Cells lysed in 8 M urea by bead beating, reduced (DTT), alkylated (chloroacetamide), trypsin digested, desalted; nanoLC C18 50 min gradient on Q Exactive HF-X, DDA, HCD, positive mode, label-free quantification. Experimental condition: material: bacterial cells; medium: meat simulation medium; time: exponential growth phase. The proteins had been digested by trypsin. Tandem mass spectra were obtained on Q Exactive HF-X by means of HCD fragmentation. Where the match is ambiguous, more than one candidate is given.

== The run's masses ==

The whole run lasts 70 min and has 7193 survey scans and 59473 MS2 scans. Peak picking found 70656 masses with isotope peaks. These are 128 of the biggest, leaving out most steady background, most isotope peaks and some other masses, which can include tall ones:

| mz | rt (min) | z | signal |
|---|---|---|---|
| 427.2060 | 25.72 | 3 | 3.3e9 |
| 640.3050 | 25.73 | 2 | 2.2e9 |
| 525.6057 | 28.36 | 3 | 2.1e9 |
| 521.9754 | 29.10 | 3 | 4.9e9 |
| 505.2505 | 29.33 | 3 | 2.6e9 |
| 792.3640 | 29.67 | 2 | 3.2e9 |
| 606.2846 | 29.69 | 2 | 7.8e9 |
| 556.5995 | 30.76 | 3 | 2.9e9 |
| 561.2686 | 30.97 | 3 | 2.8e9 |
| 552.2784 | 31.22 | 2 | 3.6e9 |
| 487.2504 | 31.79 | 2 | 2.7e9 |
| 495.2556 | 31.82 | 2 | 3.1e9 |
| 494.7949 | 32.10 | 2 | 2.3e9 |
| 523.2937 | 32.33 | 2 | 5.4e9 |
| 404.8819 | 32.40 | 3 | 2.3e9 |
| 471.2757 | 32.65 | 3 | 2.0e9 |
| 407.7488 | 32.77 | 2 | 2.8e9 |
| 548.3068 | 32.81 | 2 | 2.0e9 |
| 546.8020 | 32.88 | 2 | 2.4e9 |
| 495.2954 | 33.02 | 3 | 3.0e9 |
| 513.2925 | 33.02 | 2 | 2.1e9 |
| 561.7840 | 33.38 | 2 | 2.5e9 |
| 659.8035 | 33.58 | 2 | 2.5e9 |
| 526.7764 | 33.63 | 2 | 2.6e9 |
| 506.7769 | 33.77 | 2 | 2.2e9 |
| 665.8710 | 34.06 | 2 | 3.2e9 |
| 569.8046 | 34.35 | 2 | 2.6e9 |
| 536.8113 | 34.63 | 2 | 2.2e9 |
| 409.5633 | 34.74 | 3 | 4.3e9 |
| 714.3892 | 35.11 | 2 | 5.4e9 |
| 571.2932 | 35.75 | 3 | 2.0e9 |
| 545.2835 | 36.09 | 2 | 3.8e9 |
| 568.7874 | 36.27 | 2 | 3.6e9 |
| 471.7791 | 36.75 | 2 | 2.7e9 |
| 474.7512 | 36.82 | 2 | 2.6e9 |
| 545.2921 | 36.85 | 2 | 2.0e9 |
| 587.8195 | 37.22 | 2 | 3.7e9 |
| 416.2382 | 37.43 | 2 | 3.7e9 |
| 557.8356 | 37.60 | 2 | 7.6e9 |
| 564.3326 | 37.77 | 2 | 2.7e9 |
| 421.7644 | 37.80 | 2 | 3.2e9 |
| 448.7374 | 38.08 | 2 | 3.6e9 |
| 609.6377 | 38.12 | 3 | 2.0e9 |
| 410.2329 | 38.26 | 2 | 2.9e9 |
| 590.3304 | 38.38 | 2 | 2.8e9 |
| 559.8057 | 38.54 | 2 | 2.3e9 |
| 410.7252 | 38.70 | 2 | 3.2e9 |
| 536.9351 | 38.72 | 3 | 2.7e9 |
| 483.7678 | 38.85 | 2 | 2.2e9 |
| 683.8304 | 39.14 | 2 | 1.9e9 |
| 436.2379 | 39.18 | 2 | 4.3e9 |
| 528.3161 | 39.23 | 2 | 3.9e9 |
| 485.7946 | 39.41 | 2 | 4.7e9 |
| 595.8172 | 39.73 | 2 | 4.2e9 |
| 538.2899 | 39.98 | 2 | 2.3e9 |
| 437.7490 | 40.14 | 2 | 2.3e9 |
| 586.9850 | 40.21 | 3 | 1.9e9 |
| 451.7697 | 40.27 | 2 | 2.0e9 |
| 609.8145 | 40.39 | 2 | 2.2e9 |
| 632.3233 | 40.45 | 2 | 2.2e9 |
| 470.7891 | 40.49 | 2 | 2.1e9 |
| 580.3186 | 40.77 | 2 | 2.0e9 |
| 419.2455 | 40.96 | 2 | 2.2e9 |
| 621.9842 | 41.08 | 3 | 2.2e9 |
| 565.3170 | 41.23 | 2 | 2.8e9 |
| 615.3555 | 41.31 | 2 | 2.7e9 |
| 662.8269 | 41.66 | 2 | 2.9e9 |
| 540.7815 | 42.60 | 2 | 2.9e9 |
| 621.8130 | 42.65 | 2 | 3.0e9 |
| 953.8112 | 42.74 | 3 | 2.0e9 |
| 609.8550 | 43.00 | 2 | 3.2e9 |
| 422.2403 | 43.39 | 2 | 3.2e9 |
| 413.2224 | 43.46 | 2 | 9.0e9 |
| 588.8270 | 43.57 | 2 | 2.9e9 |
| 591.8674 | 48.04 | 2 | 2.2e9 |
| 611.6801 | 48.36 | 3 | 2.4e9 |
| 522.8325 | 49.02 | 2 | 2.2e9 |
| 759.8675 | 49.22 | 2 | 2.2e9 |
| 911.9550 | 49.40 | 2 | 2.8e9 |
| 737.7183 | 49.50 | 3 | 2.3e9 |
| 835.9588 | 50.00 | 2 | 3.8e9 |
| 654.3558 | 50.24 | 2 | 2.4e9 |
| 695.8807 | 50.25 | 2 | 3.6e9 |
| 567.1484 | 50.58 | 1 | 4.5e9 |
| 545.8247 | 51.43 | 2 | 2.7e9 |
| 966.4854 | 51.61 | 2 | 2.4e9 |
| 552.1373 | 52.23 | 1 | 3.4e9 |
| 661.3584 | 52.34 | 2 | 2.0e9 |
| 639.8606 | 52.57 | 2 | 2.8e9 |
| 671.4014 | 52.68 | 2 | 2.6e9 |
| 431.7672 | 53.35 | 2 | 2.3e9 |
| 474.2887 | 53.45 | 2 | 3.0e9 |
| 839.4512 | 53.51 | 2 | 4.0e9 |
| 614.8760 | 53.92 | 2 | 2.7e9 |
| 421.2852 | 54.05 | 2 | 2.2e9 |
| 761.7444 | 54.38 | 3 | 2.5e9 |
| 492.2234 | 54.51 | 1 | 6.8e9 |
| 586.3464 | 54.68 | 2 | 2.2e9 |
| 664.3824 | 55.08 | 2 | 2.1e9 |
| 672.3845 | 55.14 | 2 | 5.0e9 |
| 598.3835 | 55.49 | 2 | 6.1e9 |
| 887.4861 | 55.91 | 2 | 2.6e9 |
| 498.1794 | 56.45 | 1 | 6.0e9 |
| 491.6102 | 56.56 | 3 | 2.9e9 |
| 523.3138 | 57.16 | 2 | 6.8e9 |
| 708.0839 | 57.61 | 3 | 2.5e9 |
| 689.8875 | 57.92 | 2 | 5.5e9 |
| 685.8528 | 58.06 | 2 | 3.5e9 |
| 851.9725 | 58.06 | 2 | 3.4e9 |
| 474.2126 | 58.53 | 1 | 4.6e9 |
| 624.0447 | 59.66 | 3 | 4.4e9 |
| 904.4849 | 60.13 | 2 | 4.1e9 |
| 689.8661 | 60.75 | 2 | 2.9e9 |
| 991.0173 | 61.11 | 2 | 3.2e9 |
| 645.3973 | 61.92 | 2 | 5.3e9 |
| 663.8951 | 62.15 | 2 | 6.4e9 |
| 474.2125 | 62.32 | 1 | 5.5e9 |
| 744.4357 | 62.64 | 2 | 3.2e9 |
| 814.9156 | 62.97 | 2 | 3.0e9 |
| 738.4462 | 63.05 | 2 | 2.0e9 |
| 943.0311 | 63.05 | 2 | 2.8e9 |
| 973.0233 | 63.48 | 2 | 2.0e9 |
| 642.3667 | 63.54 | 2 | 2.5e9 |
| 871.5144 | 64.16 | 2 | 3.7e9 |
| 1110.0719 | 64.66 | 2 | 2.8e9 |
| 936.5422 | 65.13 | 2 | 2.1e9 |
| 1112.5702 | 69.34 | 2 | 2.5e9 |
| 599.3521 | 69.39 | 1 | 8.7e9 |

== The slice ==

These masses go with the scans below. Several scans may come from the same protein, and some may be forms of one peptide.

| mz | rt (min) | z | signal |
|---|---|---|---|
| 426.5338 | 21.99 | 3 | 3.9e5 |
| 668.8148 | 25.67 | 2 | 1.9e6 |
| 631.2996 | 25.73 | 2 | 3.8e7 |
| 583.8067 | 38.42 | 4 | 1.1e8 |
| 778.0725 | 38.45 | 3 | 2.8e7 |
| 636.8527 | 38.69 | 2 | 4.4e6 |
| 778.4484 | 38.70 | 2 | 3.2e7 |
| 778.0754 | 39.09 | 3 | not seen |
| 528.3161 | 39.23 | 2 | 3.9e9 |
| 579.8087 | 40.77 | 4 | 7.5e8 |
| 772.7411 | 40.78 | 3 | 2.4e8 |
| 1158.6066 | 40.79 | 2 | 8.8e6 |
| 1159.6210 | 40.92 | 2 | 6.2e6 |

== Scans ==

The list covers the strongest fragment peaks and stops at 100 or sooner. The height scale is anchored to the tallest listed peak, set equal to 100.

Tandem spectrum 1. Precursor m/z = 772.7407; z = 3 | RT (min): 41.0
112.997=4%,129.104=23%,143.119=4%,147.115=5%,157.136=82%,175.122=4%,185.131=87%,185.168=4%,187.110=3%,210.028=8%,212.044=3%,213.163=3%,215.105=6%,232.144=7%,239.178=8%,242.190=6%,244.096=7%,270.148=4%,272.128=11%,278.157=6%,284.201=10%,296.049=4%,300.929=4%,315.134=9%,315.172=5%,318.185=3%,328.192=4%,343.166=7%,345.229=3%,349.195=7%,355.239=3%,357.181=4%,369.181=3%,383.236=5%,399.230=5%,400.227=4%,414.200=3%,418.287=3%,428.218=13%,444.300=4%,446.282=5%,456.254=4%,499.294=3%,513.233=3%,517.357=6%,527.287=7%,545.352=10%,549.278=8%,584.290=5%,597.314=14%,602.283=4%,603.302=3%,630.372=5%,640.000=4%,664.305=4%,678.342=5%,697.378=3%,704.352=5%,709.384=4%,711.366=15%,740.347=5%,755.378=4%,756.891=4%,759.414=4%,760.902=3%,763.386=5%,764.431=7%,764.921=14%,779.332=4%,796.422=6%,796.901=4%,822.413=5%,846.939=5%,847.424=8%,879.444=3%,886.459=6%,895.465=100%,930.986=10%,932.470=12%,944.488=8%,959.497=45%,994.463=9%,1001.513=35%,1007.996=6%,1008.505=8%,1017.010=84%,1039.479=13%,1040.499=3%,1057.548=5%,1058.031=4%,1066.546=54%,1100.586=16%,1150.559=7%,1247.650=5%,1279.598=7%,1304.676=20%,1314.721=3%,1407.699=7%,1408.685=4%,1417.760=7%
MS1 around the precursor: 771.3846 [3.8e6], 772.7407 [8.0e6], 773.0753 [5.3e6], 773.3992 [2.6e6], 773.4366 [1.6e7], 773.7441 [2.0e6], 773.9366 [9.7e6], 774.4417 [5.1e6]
Likeliest peptide: ALVDGAPTAIKEGVSKDDAEAMK (50%); ALVDGAPTALKEGVSKDDAEAMK (50%)
The I/L forms fit the peaks equally well.
Source protein: Large ribosomal subunit protein bL12 (rplL, A0A2R7ZU75)
Interpreted peaks, assuming the first: [(895.465, "y17^2+"), (185.131, "b2"), (1017.010, "y20^2+"), (157.136, "a2"), (1066.546, "y21^2+"), (959.497, "y19^2+"), (129.104, "y1-H2O"), (711.366, "y21^3+"), (272.128, "internal-VDG"), (284.201, "b3"), (930.986, "y18^2+"), (994.463, "y9"), (1008.505, "y20-NH3^2+"), (549.278, "y5"), (1150.559, "y11"), (1407.699, "y13"), (349.195, "y3"), (343.166, "internal-VDGA"), (1279.598, "y12"), (244.096, "internal-DGA"), (527.287, "b6"), (215.105, "internal-VD"), (886.459, "y17-H2O^2+"), (1007.996, "y20-H2O^2+"), (278.157, "y2"), (846.939, "y16^2+"), (399.230, "b4"), (1057.548, "y21-H2O^2+"), (678.342, "y20^3+"), (704.352, "y13^2+"), (315.172, "internal-KEG"), (383.236, "internal-PTAI"), (147.115, "y1"), (779.332, "y7"), (664.305, "y6"), (270.148, "internal-APT"), (1058.031, "y21-NH3^2+"), (185.168, "internal-LV-CO"), (328.192, "internal-LVD"), (456.254, "b5"), (499.294, "a6"), (760.902, "y14^2+"), (213.163, "internal-LV"), (187.110, "internal-VS")]
Probably co-isolated: KLGFVGGQEGEVIGR (2+), giving y1 175.122, y2 232.144, b2 242.190, y3 345.229, y4 444.300, b4 446.282, b5 545.352, y7 759.414, y9 944.488, y10 1001.513, y11 1100.586, y12 1247.650, y13 1304.676, b13 1314.721, y14 1417.760

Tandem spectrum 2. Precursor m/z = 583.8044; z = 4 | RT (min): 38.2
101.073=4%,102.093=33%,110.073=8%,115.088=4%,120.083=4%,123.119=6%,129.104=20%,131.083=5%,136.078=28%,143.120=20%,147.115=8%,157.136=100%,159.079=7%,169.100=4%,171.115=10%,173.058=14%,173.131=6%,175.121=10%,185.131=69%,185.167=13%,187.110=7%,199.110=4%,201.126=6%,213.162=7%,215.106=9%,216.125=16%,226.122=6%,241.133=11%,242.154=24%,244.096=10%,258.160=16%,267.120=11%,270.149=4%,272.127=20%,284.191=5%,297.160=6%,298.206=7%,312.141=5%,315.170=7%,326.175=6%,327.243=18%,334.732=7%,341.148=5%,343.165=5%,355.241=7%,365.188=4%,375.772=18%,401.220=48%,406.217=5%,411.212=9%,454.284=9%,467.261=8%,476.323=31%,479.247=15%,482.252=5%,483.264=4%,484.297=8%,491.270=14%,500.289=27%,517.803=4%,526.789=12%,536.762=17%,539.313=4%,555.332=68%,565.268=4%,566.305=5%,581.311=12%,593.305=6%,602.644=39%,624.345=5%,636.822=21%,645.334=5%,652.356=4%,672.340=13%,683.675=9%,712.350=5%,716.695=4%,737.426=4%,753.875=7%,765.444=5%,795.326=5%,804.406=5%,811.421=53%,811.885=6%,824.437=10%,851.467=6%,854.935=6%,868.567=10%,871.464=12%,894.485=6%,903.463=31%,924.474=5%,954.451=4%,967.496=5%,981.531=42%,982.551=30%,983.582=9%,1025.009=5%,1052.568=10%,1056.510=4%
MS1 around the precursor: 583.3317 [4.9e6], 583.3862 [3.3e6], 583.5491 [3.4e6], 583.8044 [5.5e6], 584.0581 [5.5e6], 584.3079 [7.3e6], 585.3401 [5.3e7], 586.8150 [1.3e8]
Likeliest peptide: ALVDGAPTAIKEGVSKDDAEAM[Oxidation]K (50%); ALVDGAPTALKEGVSKDDAEAM[Oxidation]K (50%)
The I/L forms fit the peaks equally well.
Source protein: Large ribosomal subunit protein bL12 (rplL, A0A2R7ZU75)
Interpreted peaks, assuming the first: [(157.136, "a2"), (185.131, "b2"), (602.644, "y17^3+"), (903.463, "y17^2+"), (129.104, "y1-H2O"), (272.127, "internal-VDG"), (871.464, "y17-CH4SO^2+"), (244.096, "internal-DGA"), (683.675, "y20^3+"), (147.115, "y1"), (315.170, "internal-KEG"), (854.935, "y16^2+"), (297.160, "internal-KEG-H2O"), (226.122, "internal-GAP"), (1025.009, "y20^2+"), (967.496, "y19^2+"), (645.334, "y19^3+"), (712.350, "y13^2+"), (343.165, "internal-VDGA"), (804.406, "y15^2+"), (341.148, "internal-DGAP"), (624.345, "b7"), (795.326, "y7"), (365.188, "y3"), (270.149, "internal-APT"), (565.268, "y5"), (716.695, "y21^3+")]

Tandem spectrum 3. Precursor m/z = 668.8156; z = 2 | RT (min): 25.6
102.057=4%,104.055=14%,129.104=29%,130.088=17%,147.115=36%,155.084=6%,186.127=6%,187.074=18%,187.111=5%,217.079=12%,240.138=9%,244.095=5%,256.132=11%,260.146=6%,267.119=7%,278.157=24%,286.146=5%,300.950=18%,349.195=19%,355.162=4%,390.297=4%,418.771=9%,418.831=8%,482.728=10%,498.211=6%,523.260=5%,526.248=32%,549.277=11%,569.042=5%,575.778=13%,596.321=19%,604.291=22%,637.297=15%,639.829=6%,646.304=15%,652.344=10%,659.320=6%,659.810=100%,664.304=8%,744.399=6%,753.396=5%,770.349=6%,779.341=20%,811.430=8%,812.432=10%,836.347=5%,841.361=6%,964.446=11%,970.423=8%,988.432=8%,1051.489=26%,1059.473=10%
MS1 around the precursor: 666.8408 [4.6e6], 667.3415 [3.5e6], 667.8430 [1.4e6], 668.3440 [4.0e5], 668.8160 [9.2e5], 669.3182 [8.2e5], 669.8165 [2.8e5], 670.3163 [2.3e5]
Likeliest peptide: EGVSK[Carbamidomethyl]DDAEAMK (70%); EGVSKD[Carbamidomethyl]DAEAMK (5%); none of these (25%)
These differ only in where the modification sits.
Source protein: Large ribosomal subunit protein bL12 (rplL, A0A2R7ZU75), if the peptide is right
Interpreted peaks, assuming the first: [(659.810, "prec-H2O^2+"), (147.115, "y1"), (526.248, "y9^2+"), (129.104, "y1-H2O"), (1051.489, "y9"), (278.157, "y2"), (604.291, "y11^2+"), (779.341, "y7"), (349.195, "y3"), (187.074, "b2"), (130.088, "y1-NH3"), (646.304, "y6-H2O"), (104.055, "immonium M"), (575.778, "y10^2+"), (964.446, "y8"), (549.277, "y5"), (1059.473, "b10"), (482.728, "y8^2+"), (664.304, "y6"), (970.423, "b9-H2O"), (988.432, "b9"), (260.146, "y2-H2O"), (770.349, "b7-H2O"), (286.146, "b3"), (187.111, "internal-VS"), (355.162, "b4-H2O"), (102.057, "a1")]

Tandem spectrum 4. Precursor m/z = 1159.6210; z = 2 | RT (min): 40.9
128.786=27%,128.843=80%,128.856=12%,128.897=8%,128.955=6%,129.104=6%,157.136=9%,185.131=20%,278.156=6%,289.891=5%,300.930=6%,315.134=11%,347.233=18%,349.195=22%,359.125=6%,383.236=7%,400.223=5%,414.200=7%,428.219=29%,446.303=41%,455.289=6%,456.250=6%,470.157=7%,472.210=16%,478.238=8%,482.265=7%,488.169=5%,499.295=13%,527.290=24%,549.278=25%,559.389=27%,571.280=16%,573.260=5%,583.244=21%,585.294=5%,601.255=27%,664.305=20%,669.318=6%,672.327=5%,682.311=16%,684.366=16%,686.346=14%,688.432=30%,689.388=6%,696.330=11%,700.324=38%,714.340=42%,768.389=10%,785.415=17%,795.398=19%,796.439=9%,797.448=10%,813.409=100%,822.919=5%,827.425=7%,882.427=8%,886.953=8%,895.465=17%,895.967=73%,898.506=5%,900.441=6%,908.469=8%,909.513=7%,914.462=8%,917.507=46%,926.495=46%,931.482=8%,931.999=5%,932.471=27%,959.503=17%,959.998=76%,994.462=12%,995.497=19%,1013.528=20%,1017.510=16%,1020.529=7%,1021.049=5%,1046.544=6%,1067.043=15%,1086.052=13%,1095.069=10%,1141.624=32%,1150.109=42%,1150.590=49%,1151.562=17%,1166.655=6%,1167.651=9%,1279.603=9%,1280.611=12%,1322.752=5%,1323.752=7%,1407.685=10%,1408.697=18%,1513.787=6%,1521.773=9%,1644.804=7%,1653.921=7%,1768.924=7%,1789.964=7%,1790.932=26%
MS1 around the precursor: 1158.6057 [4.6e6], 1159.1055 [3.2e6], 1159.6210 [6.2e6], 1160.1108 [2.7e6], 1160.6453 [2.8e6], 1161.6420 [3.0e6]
Likeliest peptide: ALVDGAPTAIKEGVSKDDAEAMK selected as M+2 (45%); ALVDGAPTALKEGVSKDDAEAMK selected as M+2 (45%)
The I/L forms fit the peaks equally well.
Source protein: Large ribosomal subunit protein bL12 (rplL, A0A2R7ZU75)
Interpreted peaks, assuming the first: [(959.998, "y19^2+ 13C"), (895.967, "y17^2+ 13C"), (549.278, "y5"), (527.290, "b6"), (349.195, "y3"), (664.305, "y6"), (185.131, "b2"), (1408.697, "y13 13C"), (895.465, "y17^2+"), (959.503, "y19^2+"), (499.295, "a6"), (1280.611, "y12 13C"), (994.462, "y9"), (797.448, "b9 13C"), (1407.685, "y13"), (1167.651, "b12 13C"), (1279.603, "y12"), (157.136, "a2"), (796.439, "b9"), (886.953, "y17-NH3^2+"), (478.238, "y4"), (909.513, "b10"), (1323.752, "b14 13C"), (1166.655, "b12"), (278.156, "y2"), (456.250, "b5"), (129.104, "y1-H2O"), (1322.752, "b14")]

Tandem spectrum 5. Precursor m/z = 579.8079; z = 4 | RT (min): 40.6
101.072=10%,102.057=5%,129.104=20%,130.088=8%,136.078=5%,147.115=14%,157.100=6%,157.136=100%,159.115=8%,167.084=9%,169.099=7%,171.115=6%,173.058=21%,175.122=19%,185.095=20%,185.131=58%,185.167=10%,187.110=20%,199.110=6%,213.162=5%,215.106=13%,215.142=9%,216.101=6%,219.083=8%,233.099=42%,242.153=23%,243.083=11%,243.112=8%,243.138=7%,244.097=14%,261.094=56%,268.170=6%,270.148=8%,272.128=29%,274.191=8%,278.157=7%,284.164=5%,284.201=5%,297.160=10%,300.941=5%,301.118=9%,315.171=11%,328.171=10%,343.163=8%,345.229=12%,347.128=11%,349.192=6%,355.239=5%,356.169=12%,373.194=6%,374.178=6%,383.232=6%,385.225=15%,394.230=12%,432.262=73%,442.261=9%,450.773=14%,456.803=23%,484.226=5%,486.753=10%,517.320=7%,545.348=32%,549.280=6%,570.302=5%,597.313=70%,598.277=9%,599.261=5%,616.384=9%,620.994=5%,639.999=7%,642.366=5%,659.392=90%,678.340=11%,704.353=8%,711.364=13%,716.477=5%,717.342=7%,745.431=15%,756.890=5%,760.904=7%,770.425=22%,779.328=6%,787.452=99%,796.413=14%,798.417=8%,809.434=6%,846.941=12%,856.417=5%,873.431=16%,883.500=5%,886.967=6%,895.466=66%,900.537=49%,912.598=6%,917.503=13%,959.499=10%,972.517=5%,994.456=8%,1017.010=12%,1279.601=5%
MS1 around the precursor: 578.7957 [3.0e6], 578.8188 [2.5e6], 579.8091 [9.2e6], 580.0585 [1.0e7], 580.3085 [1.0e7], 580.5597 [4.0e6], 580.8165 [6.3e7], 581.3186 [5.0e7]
Likeliest peptide: ALVDGAPTAIKEGVSKDDAEAMK (50%); ALVDGAPTALKEGVSKDDAEAMK (50%)
The I/L forms fit the peaks equally well.
Source protein: Large ribosomal subunit protein bL12 (rplL, A0A2R7ZU75)
Interpreted peaks, assuming the first: [(157.136, "a2"), (597.313, "y17^3+"), (895.466, "y17^2+"), (185.131, "b2"), (272.128, "internal-VDG"), (129.104, "y1-H2O"), (244.097, "internal-DGA"), (796.413, "y15^2+"), (147.115, "y1"), (711.364, "y21^3+"), (1017.010, "y20^2+"), (846.941, "y16^2+"), (678.340, "y20^3+"), (315.171, "internal-KEG"), (959.499, "y19^2+"), (297.160, "internal-KEG-H2O"), (704.353, "y13^2+"), (270.148, "internal-APT"), (130.088, "y1-NH3"), (994.456, "y9"), (639.999, "y19^3+"), (760.904, "y14^2+"), (278.157, "y2"), (779.328, "y7"), (549.280, "y5"), (886.967, "y17-NH3^2+"), (349.192, "y3"), (383.232, "internal-PTAI"), (1279.601, "y12"), (620.994, "y18^3+"), (284.201, "b3"), (102.057, "immonium E")]

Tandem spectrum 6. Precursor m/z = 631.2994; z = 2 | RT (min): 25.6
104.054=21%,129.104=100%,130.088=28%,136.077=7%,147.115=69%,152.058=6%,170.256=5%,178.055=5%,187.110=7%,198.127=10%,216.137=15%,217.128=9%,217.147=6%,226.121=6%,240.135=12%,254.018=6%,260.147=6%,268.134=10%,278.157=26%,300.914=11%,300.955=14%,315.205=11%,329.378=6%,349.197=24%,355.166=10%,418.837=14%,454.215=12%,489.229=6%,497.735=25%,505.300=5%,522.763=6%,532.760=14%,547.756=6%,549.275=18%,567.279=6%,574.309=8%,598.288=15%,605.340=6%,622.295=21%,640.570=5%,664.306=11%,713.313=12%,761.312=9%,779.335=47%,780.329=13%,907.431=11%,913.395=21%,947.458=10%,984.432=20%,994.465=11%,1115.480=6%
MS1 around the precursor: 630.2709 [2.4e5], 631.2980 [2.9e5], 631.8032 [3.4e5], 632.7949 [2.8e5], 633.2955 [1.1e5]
Likeliest peptide: [Glu->pyro-Glu]-EGVSKDDAEAMK (75%); none of these (25%)
Source protein: Large ribosomal subunit protein bL12 (rplL, A0A2R7ZU75), if the peptide is right
Interpreted peaks: [(129.104, "y1-H2O"), (147.115, "y1"), (779.335, "y7"), (130.088, "y1-NH3"), (278.157, "y2"), (497.735, "y9^2+"), (349.197, "y3"), (622.295, "prec-H2O^2+"), (104.054, "immonium M"), (913.395, "b9"), (984.432, "b10"), (549.275, "y5"), (216.137, "internal-SK"), (598.288, "b6"), (713.313, "b7"), (240.135, "a3"), (454.215, "y8^2+"), (664.306, "y6"), (994.465, "y9"), (315.205, "internal-VSK"), (907.431, "y8"), (268.134, "b3"), (198.127, "internal-SK-H2O"), (355.166, "b4"), (187.110, "internal-VS"), (1115.480, "b11"), (489.229, "y9-NH3^2+"), (260.147, "y2-H2O")]

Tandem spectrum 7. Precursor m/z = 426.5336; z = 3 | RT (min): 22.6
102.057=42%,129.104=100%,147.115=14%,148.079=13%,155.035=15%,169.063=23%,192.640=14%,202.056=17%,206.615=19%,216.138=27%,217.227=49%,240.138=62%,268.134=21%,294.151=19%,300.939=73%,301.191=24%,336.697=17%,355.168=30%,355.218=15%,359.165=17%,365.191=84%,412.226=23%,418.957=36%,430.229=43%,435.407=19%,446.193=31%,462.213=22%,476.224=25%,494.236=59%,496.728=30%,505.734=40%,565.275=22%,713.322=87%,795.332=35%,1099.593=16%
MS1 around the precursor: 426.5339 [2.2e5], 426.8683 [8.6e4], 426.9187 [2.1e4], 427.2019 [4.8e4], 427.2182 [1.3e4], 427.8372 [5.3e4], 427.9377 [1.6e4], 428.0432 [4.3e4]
Likeliest peptide: [Glu->pyro-Glu]-EGVSKDDAEAM[Oxidation]K (75%); none of these (25%)
Source protein: Large ribosomal subunit protein bL12 (rplL, A0A2R7ZU75), if the peptide is right
Interpreted peaks: [(129.104, "y1-H2O"), (713.322, "b7"), (365.191, "y3"), (240.138, "a3"), (494.236, "y4"), (102.057, "immonium E"), (505.734, "y9^2+"), (795.332, "y7"), (446.193, "internal-SKDD"), (496.728, "y9-H2O^2+"), (355.168, "b4"), (216.138, "internal-SK"), (476.224, "y4-H2O"), (301.191, "y3-CH4SO"), (169.063, "b2"), (565.275, "y5"), (462.213, "y8^2+"), (268.134, "b3"), (294.151, "y2"), (359.165, "internal-KDD"), (147.115, "y1")]

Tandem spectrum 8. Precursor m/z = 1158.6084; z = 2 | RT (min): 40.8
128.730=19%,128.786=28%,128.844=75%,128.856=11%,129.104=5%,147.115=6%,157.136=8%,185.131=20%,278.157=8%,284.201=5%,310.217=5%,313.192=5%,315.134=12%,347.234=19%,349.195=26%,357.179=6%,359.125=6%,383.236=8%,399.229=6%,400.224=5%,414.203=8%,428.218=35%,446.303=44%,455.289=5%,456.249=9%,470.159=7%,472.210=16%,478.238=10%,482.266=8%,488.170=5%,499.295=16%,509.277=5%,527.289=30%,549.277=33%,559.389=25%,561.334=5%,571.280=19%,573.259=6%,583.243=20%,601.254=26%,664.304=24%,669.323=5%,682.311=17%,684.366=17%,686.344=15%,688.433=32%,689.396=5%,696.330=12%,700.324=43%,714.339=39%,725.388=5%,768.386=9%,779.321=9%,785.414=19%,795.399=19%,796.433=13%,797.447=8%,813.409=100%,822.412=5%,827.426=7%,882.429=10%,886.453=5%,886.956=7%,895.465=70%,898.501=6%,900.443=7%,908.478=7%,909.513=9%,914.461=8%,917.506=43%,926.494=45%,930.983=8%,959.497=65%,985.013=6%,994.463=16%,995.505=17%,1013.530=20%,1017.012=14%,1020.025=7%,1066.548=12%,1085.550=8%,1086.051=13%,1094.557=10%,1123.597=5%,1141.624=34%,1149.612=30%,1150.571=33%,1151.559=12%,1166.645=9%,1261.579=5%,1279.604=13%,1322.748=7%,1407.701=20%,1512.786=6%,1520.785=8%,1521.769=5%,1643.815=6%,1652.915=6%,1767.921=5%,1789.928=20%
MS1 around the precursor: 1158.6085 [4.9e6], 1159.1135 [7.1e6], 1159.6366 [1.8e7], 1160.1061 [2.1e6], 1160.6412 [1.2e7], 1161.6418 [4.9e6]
Likeliest peptide: ALVDGAPTAIKEGVSKDDAEAMK (50%); ALVDGAPTALKEGVSKDDAEAMK (50%)
The I/L forms fit the peaks equally well.
Source protein: Large ribosomal subunit protein bL12 (rplL, A0A2R7ZU75)
Interpreted peaks, assuming the first: [(895.465, "y17^2+"), (959.497, "y19^2+"), (549.277, "y5"), (1149.612, "prec-H2O^2+"), (527.289, "b6"), (349.195, "y3"), (664.304, "y6"), (1789.928, "y17"), (1407.701, "y13"), (185.131, "b2"), (994.463, "y9"), (499.295, "a6"), (1017.012, "y20^2+"), (1086.051, "b22^2+ 13C"), (1279.604, "y12"), (796.433, "b9"), (1066.548, "y21^2+"), (478.238, "y4"), (1166.645, "b12"), (909.513, "b10"), (456.249, "b5"), (157.136, "a2"), (1520.785, "y14"), (930.983, "y18^2+"), (1085.550, "b22^2+"), (383.236, "internal-PTAI"), (278.157, "y2"), (1322.748, "b14"), (1020.025, "b21^2+"), (886.956, "y17-NH3^2+"), (147.115, "y1"), (399.229, "b4"), (1652.915, "b17"), (886.453, "y17-H2O^2+"), (1767.921, "b18"), (284.201, "b3"), (509.277, "b6-H2O"), (129.104, "y1-H2O"), (725.388, "b8"), (1261.579, "y12-H2O")]

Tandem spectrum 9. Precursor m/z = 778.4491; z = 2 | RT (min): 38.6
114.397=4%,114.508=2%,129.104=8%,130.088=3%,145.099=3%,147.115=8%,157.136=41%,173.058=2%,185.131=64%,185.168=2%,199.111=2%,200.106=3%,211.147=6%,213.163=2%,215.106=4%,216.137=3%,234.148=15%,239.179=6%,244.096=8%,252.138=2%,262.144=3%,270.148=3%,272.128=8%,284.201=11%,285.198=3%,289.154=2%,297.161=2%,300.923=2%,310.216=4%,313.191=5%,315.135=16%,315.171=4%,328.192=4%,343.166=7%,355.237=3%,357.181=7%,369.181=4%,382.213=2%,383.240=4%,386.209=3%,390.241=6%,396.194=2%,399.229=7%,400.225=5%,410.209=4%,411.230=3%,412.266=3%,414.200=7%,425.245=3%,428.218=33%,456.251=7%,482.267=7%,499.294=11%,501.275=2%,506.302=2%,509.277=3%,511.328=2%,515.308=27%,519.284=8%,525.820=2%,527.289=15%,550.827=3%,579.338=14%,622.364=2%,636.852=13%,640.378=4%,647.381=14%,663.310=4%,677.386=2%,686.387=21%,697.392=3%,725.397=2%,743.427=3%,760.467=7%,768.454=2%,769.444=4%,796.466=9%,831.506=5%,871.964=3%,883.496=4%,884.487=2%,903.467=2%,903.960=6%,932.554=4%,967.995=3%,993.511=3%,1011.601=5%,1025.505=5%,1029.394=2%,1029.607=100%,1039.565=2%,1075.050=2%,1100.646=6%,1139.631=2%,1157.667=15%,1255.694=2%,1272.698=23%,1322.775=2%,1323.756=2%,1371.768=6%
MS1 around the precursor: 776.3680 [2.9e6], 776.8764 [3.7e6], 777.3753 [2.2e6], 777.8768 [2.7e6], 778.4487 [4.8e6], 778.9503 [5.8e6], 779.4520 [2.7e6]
Likeliest peptide: ALVDGAPTAIKEGVSK (50%); ALVDGAPTALKEGVSK (50%)
The I/L forms fit the peaks equally well.
Source protein: Large ribosomal subunit protein bL12 (rplL, A0A2R7ZU75)
Interpreted peaks, assuming the first: [(1029.607, "y10"), (185.131, "b2"), (157.136, "a2"), (515.308, "y10^2+"), (1272.698, "y13"), (686.387, "y14^2+"), (527.289, "b6"), (1157.667, "y12"), (234.148, "y2"), (647.381, "y6"), (579.338, "y12^2+"), (636.852, "y13^2+"), (499.294, "a6"), (284.201, "b3"), (244.096, "internal-DGA"), (129.104, "y1-H2O"), (272.128, "internal-VDG"), (519.284, "y5"), (147.115, "y1"), (343.166, "internal-VDGA"), (399.229, "b4"), (760.467, "y7"), (456.251, "b5"), (1100.646, "y11"), (1371.768, "y14"), (390.241, "y4"), (831.506, "y8"), (1011.601, "y10-H2O"), (932.554, "y9"), (769.444, "prec-H2O^2+"), (328.192, "internal-LVD"), (215.106, "internal-VD"), (640.378, "internal-PTAIKE"), (315.171, "internal-KEG"), (550.827, "y11^2+"), (509.277, "b6-H2O"), (130.088, "y1-NH3"), (270.148, "internal-APT"), (216.137, "y2-H2O"), (297.161, "internal-KEG-H2O"), (506.302, "y10-H2O^2+"), (501.275, "y5-H2O"), (199.111, "internal-PT"), (511.328, "internal-PTAIK"), (677.386, "y14-H2O^2+"), (185.168, "internal-LV-CO"), (252.138, "internal-APT-H2O"), (173.058, "internal-DG"), (213.163, "internal-LV"), (725.397, "b8")]

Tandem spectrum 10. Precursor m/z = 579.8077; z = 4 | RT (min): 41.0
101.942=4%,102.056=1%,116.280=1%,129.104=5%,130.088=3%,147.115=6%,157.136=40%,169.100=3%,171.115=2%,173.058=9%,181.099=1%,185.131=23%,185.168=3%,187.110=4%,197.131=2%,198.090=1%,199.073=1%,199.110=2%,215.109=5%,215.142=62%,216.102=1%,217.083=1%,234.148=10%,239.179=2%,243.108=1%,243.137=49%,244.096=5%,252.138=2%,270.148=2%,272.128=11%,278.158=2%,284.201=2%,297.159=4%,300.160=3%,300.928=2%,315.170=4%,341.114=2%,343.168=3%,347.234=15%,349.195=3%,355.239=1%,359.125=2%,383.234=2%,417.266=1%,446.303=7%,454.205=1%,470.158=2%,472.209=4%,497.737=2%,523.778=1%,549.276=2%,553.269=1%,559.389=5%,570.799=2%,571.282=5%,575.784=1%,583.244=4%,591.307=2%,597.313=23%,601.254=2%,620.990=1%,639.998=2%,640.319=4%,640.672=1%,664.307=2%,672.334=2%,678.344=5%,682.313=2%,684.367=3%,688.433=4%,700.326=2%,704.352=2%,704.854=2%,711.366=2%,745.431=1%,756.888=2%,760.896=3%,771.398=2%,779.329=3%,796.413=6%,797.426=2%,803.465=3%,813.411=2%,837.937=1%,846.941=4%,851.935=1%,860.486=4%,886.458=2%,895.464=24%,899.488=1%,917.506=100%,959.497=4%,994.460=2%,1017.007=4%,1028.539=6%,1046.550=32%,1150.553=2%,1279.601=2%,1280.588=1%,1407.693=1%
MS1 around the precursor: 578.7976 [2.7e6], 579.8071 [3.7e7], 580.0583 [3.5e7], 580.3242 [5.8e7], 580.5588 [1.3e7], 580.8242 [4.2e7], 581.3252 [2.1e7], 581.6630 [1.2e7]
Likeliest peptide: ALVDGAPTAIKEGVSKDDAEAMK (50%); ALVDGAPTALKEGVSKDDAEAMK (50%)
The I/L forms fit the peaks equally well.
Source protein: Large ribosomal subunit protein bL12 (rplL, A0A2R7ZU75)
Interpreted peaks, assuming the first: [(157.136, "a2"), (895.464, "y17^2+"), (185.131, "b2"), (597.313, "y17^3+"), (272.128, "internal-VDG"), (147.115, "y1"), (796.413, "y15^2+"), (129.104, "y1-H2O"), (244.096, "internal-DGA"), (678.344, "y20^3+"), (846.941, "y16^2+"), (297.159, "internal-KEG-H2O"), (1017.007, "y20^2+"), (315.170, "internal-KEG"), (959.497, "y19^2+"), (760.896, "y14^2+"), (779.329, "y7"), (349.195, "y3"), (343.168, "internal-VDGA"), (130.088, "y1-NH3"), (278.158, "y2"), (704.854, "y13^2+ 13C"), (1150.553, "y11"), (704.352, "y13^2+"), (549.276, "y5"), (886.458, "y17-H2O^2+"), (1279.601, "y12"), (270.148, "internal-APT"), (639.998, "y19^3+"), (383.234, "internal-PTAI"), (994.460, "y9"), (284.201, "b3"), (252.138, "internal-APT-H2O"), (664.307, "y6"), (497.737, "y9^2+"), (711.366, "y21^3+"), (620.990, "y18^3+"), (102.056, "immonium E"), (1407.693, "y13"), (575.784, "y11^2+"), (837.937, "y16-H2O^2+")]
Probably co-isolated: IEGGDELVLSK (2+), giving y2 234.148, b2 243.137, b3 300.160, y3 347.234, y4 446.303, b5 472.209, y5 559.389, b6 601.254, y6 688.433, y7 803.465, b8 813.411, y8 860.486, y9 917.506, y10 1046.550

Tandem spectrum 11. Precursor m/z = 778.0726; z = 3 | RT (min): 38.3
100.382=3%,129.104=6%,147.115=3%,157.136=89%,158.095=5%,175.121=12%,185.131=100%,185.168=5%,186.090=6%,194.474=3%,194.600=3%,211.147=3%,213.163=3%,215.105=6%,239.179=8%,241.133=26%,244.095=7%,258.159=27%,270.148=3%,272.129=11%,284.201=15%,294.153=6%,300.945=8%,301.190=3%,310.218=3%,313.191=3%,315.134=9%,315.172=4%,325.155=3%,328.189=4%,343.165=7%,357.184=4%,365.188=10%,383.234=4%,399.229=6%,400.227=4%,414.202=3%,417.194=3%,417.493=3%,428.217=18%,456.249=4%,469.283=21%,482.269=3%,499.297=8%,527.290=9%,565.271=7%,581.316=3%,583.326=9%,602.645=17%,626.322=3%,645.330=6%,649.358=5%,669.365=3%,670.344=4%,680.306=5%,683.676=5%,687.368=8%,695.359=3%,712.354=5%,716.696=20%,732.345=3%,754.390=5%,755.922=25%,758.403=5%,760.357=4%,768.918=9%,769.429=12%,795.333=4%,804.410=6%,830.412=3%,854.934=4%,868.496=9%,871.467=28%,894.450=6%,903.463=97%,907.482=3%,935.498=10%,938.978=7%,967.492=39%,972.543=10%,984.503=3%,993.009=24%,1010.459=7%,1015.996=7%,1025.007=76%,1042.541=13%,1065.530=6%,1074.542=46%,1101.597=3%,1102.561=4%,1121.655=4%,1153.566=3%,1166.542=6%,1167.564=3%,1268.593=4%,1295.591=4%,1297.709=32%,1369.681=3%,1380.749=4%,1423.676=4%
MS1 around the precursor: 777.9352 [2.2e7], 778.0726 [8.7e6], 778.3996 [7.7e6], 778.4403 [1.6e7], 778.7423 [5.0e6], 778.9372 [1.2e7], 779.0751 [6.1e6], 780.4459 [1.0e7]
Likeliest peptide: ALVDGAPTAIKEGVSKDDAEAM[Oxidation]K (50%); ALVDGAPTALKEGVSKDDAEAM[Oxidation]K (50%)
The I/L forms fit the peaks equally well.
Source protein: Large ribosomal subunit protein bL12 (rplL, A0A2R7ZU75)
Interpreted peaks, assuming the first: [(185.131, "b2"), (903.463, "y17^2+"), (157.136, "a2"), (1025.007, "y20^2+"), (1074.542, "y21^2+"), (967.492, "y19^2+"), (871.467, "y17-CH4SO^2+"), (993.009, "y20-CH4SO^2+"), (716.696, "y21^3+"), (284.201, "b3"), (1042.541, "y21-CH4SO^2+"), (272.129, "internal-VDG"), (365.188, "y3"), (935.498, "y19-CH4SO^2+"), (527.290, "b6"), (499.297, "a6"), (565.271, "y5"), (938.978, "y18^2+"), (1015.996, "y20-H2O^2+"), (1010.459, "y9"), (343.165, "internal-VDGA"), (244.095, "internal-DGA"), (215.105, "internal-VD"), (1166.542, "y11"), (129.104, "y1-H2O"), (294.153, "y2"), (399.229, "b4"), (894.450, "y17-H2O^2+"), (1065.530, "y21-H2O^2+"), (804.410, "y15^2+"), (680.306, "y6"), (712.354, "y13^2+"), (754.390, "y22^3+"), (683.676, "y20^3+"), (185.168, "internal-LV-CO"), (328.189, "internal-LVD"), (383.234, "internal-PTAI"), (456.249, "b5"), (315.172, "internal-KEG"), (1423.676, "y13"), (854.934, "y16^2+"), (1295.591, "y12"), (795.333, "y7"), (213.163, "internal-LV"), (984.503, "b20^2+"), (147.115, "y1"), (270.148, "internal-APT"), (301.190, "y3-CH4SO")]
Probably co-isolated: TRPVETLAPGVMQR (2+), giving y1 175.121, b2 258.159, b5 583.326, y6 687.368, y7 758.403, b8 868.496, y9 972.543, y12 1297.709, b13 1380.749

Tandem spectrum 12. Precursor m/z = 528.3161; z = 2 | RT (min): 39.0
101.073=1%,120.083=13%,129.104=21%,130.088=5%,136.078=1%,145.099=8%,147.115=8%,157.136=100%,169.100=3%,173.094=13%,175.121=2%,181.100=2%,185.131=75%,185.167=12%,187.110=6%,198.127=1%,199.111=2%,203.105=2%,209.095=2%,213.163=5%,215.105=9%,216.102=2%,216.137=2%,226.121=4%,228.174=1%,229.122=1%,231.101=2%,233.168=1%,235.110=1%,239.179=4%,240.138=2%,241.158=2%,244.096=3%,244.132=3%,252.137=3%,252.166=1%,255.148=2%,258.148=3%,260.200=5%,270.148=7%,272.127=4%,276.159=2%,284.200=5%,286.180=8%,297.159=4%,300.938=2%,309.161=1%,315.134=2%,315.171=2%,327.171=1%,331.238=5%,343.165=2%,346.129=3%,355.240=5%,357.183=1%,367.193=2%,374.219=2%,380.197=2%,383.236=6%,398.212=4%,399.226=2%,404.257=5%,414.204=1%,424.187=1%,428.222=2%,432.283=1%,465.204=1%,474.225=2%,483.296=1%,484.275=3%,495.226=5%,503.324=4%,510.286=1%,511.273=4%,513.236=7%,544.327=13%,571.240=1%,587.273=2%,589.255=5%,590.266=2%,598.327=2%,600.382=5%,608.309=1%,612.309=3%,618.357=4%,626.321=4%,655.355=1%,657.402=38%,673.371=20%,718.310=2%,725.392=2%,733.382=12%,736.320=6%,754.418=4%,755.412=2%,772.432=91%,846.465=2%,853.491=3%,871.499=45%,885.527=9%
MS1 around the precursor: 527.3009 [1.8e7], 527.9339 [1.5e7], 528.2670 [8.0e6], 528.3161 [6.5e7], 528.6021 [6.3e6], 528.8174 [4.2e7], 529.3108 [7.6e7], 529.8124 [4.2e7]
Likeliest peptide: ALVDGAPTAIK (50%); ALVDGAPTALK (50%)
The I/L forms fit the peaks equally well.
Source protein: Large ribosomal subunit protein bL12 (rplL, A0A2R7ZU75)
Interpreted peaks, assuming the first: [(157.136, "a2"), (772.432, "y8"), (185.131, "b2"), (871.499, "y9"), (657.402, "y7"), (129.104, "y1-H2O"), (173.094, "internal-TA"), (185.167, "internal-LV-CO"), (215.105, "internal-VD"), (145.099, "internal-TA-CO"), (147.115, "y1"), (286.180, "internal-TAI"), (270.148, "internal-APT"), (187.110, "internal-VD-CO"), (383.236, "internal-PTAI"), (213.163, "internal-LV"), (331.238, "y3"), (600.382, "y6"), (284.200, "b3"), (130.088, "y1-NH3"), (260.200, "y2"), (272.127, "internal-VDG"), (226.121, "internal-GAP"), (754.418, "y8-H2O"), (244.096, "internal-DGA"), (252.137, "internal-APT-H2O"), (169.100, "internal-AP"), (853.491, "y9-H2O"), (199.111, "internal-PT"), (343.165, "internal-VDGA"), (181.100, "internal-PT-H2O"), (399.226, "b4"), (725.392, "b8"), (432.283, "y4"), (327.171, "internal-GAPT")]
Probably co-isolated: DKTEDFIDDVKEK (3+), giving b2 244.132, y2 276.159, y3 404.257, b4 474.225, y4 503.324, b5 589.255, y5 618.357, y6 733.382, b6 736.320, y7 846.465

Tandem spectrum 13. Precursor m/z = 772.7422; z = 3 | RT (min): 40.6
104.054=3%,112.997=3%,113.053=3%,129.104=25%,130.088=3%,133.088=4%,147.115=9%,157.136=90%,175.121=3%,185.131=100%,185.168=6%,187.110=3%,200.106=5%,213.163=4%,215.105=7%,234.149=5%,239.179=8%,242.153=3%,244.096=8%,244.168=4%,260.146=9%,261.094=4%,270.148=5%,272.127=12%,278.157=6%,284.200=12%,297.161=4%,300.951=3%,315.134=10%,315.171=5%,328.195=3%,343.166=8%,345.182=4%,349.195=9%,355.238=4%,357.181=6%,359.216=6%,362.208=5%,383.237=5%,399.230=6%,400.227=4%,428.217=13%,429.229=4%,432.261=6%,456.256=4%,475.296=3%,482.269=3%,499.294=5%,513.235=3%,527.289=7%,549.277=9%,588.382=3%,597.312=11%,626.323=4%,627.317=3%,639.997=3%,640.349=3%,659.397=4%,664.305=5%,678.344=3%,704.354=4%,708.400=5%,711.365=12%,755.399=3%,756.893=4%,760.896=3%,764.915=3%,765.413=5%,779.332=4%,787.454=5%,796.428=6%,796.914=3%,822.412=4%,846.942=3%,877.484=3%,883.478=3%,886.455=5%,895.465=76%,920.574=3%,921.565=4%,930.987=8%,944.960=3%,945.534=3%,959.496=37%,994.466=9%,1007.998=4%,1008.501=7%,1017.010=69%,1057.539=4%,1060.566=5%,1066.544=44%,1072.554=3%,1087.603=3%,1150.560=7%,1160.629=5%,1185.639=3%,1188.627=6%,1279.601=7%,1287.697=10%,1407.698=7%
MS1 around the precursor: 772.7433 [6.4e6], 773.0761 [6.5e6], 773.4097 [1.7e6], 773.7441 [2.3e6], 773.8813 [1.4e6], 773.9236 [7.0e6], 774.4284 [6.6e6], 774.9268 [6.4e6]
Likeliest peptide: ALVDGAPTAIKEGVSKDDAEAMK (50%); ALVDGAPTALKEGVSKDDAEAMK (50%)
The I/L forms fit the peaks equally well.
Source protein: Large ribosomal subunit protein bL12 (rplL, A0A2R7ZU75)
Interpreted peaks, assuming the first: [(185.131, "b2"), (157.136, "a2"), (895.465, "y17^2+"), (1017.010, "y20^2+"), (1066.544, "y21^2+"), (959.496, "y19^2+"), (129.104, "y1-H2O"), (272.127, "internal-VDG"), (711.365, "y21^3+"), (284.200, "b3"), (549.277, "y5"), (147.115, "y1"), (349.195, "y3"), (260.146, "y2-H2O"), (994.466, "y9"), (244.096, "internal-DGA"), (930.987, "y18^2+"), (343.166, "internal-VDGA"), (1279.601, "y12"), (1150.560, "y11"), (1407.698, "y13"), (1008.501, "y20-NH3^2+"), (527.289, "b6"), (215.105, "internal-VD"), (185.168, "internal-LV-CO"), (278.157, "y2"), (796.428, "b9"), (399.230, "b4"), (499.294, "a6"), (315.171, "internal-KEG"), (664.305, "y6"), (270.148, "internal-APT"), (383.237, "internal-PTAI"), (886.455, "y17-H2O^2+"), (1007.998, "y20-H2O^2+"), (779.332, "y7"), (1057.539, "y21-H2O^2+"), (297.161, "internal-KEG-H2O"), (213.163, "internal-LV"), (704.354, "y13^2+"), (456.256, "b5"), (760.896, "y14^2+"), (846.942, "y16^2+"), (187.110, "internal-VS"), (678.344, "y20^3+"), (130.088, "y1-NH3"), (104.054, "immonium M")]

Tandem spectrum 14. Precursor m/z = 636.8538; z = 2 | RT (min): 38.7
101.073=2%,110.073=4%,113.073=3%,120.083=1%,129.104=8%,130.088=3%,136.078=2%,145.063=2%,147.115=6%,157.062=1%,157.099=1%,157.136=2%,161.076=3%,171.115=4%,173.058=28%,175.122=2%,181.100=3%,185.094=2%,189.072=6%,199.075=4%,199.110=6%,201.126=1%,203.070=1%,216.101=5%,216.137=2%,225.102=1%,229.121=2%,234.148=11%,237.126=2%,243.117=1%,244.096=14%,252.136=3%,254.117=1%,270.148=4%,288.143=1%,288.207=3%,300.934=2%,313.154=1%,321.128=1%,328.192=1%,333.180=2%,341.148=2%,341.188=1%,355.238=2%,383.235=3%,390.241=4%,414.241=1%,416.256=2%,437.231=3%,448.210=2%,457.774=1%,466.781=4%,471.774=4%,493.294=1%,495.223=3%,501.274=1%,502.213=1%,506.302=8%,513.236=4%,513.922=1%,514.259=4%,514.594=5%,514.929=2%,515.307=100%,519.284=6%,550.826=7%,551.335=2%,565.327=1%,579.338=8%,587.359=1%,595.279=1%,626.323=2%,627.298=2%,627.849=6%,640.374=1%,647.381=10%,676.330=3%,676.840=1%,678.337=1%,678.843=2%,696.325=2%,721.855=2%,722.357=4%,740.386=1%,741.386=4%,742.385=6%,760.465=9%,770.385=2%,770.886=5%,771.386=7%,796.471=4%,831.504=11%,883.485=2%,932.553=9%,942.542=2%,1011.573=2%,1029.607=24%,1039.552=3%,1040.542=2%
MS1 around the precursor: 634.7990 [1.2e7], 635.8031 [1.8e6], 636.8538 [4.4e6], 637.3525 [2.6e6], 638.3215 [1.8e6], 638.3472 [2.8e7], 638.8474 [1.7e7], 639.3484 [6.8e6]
Likeliest peptide: DGAPTAIKEGVSK (50%); DGAPTALKEGVSK (50%)
The I/L forms fit the peaks equally well.
Source protein: Large ribosomal subunit protein bL12 (rplL, A0A2R7ZU75)
Interpreted peaks, assuming the first: [(515.307, "y10^2+"), (173.058, "b2"), (1029.607, "y10"), (244.096, "b3"), (234.148, "y2"), (831.504, "y8"), (647.381, "y6"), (932.553, "y9"), (760.465, "y7"), (129.104, "y1-H2O"), (506.302, "y10-H2O^2+"), (579.338, "y12^2+"), (550.826, "y11^2+"), (147.115, "y1"), (199.110, "internal-PT"), (627.849, "prec-H2O^2+"), (519.284, "y5"), (216.101, "a3"), (466.781, "y9^2+"), (390.241, "y4"), (171.115, "internal-PT-CO"), (270.148, "internal-APT"), (513.236, "b6"), (130.088, "y1-NH3"), (252.136, "internal-APT-H2O"), (1039.552, "b11"), (383.235, "internal-PTAI"), (495.223, "b6-H2O"), (181.100, "internal-PT-H2O"), (216.137, "y2-H2O"), (145.063, "a2"), (626.323, "b7"), (416.256, "y8^2+"), (341.148, "b4"), (157.099, "internal-GV"), (414.241, "internal-KEGV"), (457.774, "y9-H2O^2+"), (501.274, "y5-H2O"), (640.374, "internal-PTAIKE"), (341.188, "internal-APTA"), (313.154, "a4")]

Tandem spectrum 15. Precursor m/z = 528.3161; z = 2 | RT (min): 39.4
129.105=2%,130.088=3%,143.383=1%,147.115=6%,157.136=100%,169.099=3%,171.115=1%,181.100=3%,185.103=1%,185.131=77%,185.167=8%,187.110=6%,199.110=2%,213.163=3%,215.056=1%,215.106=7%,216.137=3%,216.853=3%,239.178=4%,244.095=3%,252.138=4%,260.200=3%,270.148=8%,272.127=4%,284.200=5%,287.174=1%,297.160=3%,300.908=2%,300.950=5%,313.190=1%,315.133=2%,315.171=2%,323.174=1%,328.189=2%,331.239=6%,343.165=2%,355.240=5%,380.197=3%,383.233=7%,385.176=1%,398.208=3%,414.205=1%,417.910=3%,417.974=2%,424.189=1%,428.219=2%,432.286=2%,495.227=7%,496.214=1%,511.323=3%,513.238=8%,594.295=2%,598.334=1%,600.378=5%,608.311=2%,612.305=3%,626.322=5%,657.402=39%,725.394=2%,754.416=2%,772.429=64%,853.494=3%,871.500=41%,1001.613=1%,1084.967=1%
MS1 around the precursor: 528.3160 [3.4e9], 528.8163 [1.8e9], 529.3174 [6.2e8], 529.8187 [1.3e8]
Likeliest peptide: ALVDGAPTAIK (50%); ALVDGAPTALK (50%)
The I/L forms fit the peaks equally well.
Source protein: Large ribosomal subunit protein bL12 (rplL, A0A2R7ZU75)
Interpreted peaks, assuming the first: [(157.136, "a2"), (185.131, "b2"), (772.429, "y8"), (871.500, "y9"), (657.402, "y7"), (185.167, "internal-LV-CO"), (270.148, "internal-APT"), (215.106, "internal-VD"), (383.233, "internal-PTAI"), (187.110, "internal-VD-CO"), (331.239, "y3"), (147.115, "y1"), (600.378, "y6"), (284.200, "b3"), (252.138, "internal-APT-H2O"), (272.127, "internal-VDG"), (169.099, "internal-AP"), (260.200, "y2"), (244.095, "internal-DGA"), (853.494, "y9-H2O"), (181.100, "internal-PT-H2O"), (213.163, "internal-LV"), (130.088, "y1-NH3"), (343.165, "internal-VDGA"), (199.110, "internal-PT"), (328.189, "internal-LVD"), (725.394, "b8"), (129.105, "y1-H2O"), (432.286, "y4"), (754.416, "y8-H2O"), (171.115, "internal-PT-CO")]

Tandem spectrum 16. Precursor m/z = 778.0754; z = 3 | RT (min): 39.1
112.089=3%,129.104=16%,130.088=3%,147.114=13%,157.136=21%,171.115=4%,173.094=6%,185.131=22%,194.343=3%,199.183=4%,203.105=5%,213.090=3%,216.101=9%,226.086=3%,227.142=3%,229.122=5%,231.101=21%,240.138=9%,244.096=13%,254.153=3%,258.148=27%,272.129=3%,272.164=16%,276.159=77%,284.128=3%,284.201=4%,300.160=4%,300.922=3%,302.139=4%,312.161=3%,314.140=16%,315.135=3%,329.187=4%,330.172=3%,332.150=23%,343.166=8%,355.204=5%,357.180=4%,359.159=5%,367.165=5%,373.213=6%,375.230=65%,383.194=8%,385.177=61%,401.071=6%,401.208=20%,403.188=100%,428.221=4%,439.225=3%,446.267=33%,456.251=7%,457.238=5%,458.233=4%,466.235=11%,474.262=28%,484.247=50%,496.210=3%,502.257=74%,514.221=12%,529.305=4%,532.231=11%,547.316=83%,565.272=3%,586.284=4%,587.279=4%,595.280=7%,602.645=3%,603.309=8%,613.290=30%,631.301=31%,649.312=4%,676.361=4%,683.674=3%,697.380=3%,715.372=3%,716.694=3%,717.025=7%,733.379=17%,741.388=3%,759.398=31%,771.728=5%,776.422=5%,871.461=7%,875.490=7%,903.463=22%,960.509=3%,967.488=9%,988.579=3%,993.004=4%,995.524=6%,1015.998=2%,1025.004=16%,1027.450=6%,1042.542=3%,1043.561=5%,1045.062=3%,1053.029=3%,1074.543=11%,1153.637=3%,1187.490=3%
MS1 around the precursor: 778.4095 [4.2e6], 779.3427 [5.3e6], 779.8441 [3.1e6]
Likeliest peptide: ALVDGAPTAIKEGVSKDDAEAM[Oxidation]K (45%); ALVDGAPTALKEGVSKDDAEAM[Oxidation]K (45%)
The I/L forms fit the peaks equally well.
Source protein: Large ribosomal subunit protein bL12 (rplL, A0A2R7ZU75)
Interpreted peaks, assuming the first: [(185.131, "b2"), (903.463, "y17^2+"), (157.136, "a2"), (129.104, "y1-H2O"), (1025.004, "y20^2+"), (147.114, "y1"), (1074.543, "y21^2+"), (967.488, "y19^2+"), (871.461, "y17-CH4SO^2+"), (717.025, "y21^3+ 13C"), (456.251, "b5"), (993.004, "y20-CH4SO^2+"), (284.201, "b3"), (1042.542, "y21-CH4SO^2+"), (716.694, "y21^3+"), (565.272, "y5"), (130.088, "y1-NH3"), (683.674, "y20^3+"), (1015.998, "y20-H2O^2+")]

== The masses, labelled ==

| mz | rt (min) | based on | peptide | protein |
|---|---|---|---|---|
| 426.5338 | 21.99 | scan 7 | [Glu->pyro-Glu]-EGVSKDDAEAM[Oxidation]K (uncertain) | rplL, if the peptide is right |
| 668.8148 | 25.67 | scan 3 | EGVSK[Carbamidomethyl]DDAEAMK (uncertain) | rplL, if the peptide is right |
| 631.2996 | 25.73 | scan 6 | [Glu->pyro-Glu]-EGVSKDDAEAMK (uncertain) | rplL, if the peptide is right |
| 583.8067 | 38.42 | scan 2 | ALVDGAPTAIKEGVSKDDAEAM[Oxidation]K (I or L uncertain) | rplL |
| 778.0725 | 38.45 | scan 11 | ALVDGAPTAIKEGVSKDDAEAM[Oxidation]K (I or L uncertain) | rplL |
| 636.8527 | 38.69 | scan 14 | DGAPTAIKEGVSK (I or L uncertain) | rplL |
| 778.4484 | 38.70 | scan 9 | ALVDGAPTAIKEGVSK (I or L uncertain) | rplL |
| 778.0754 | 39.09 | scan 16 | ALVDGAPTAIKEGVSKDDAEAM[Oxidation]K (I or L uncertain) | rplL |
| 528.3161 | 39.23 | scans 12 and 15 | ALVDGAPTAIK (I or L uncertain) | rplL |
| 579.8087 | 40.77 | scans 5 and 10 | ALVDGAPTAIKEGVSKDDAEAMK (I or L uncertain) | rplL |
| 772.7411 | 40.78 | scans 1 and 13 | ALVDGAPTAIKEGVSKDDAEAMK (I or L uncertain) | rplL |
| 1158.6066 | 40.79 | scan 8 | ALVDGAPTAIKEGVSKDDAEAMK (I or L uncertain) | rplL |
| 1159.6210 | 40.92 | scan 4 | ALVDGAPTAIKEGVSKDDAEAMK selected as M+2 (I or L uncertain) | rplL |

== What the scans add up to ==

- Scans 1, 2, 4, 5, 8, 9, 10, 11, 12, 13, 14, 15 and 16: 4 peptides of Large ribosomal subunit protein bL12 (rplL, A0A2R7ZU75). These scans cover residues 86-108 of its 121 residues. Scans 3, 6 and 7 may belong here too.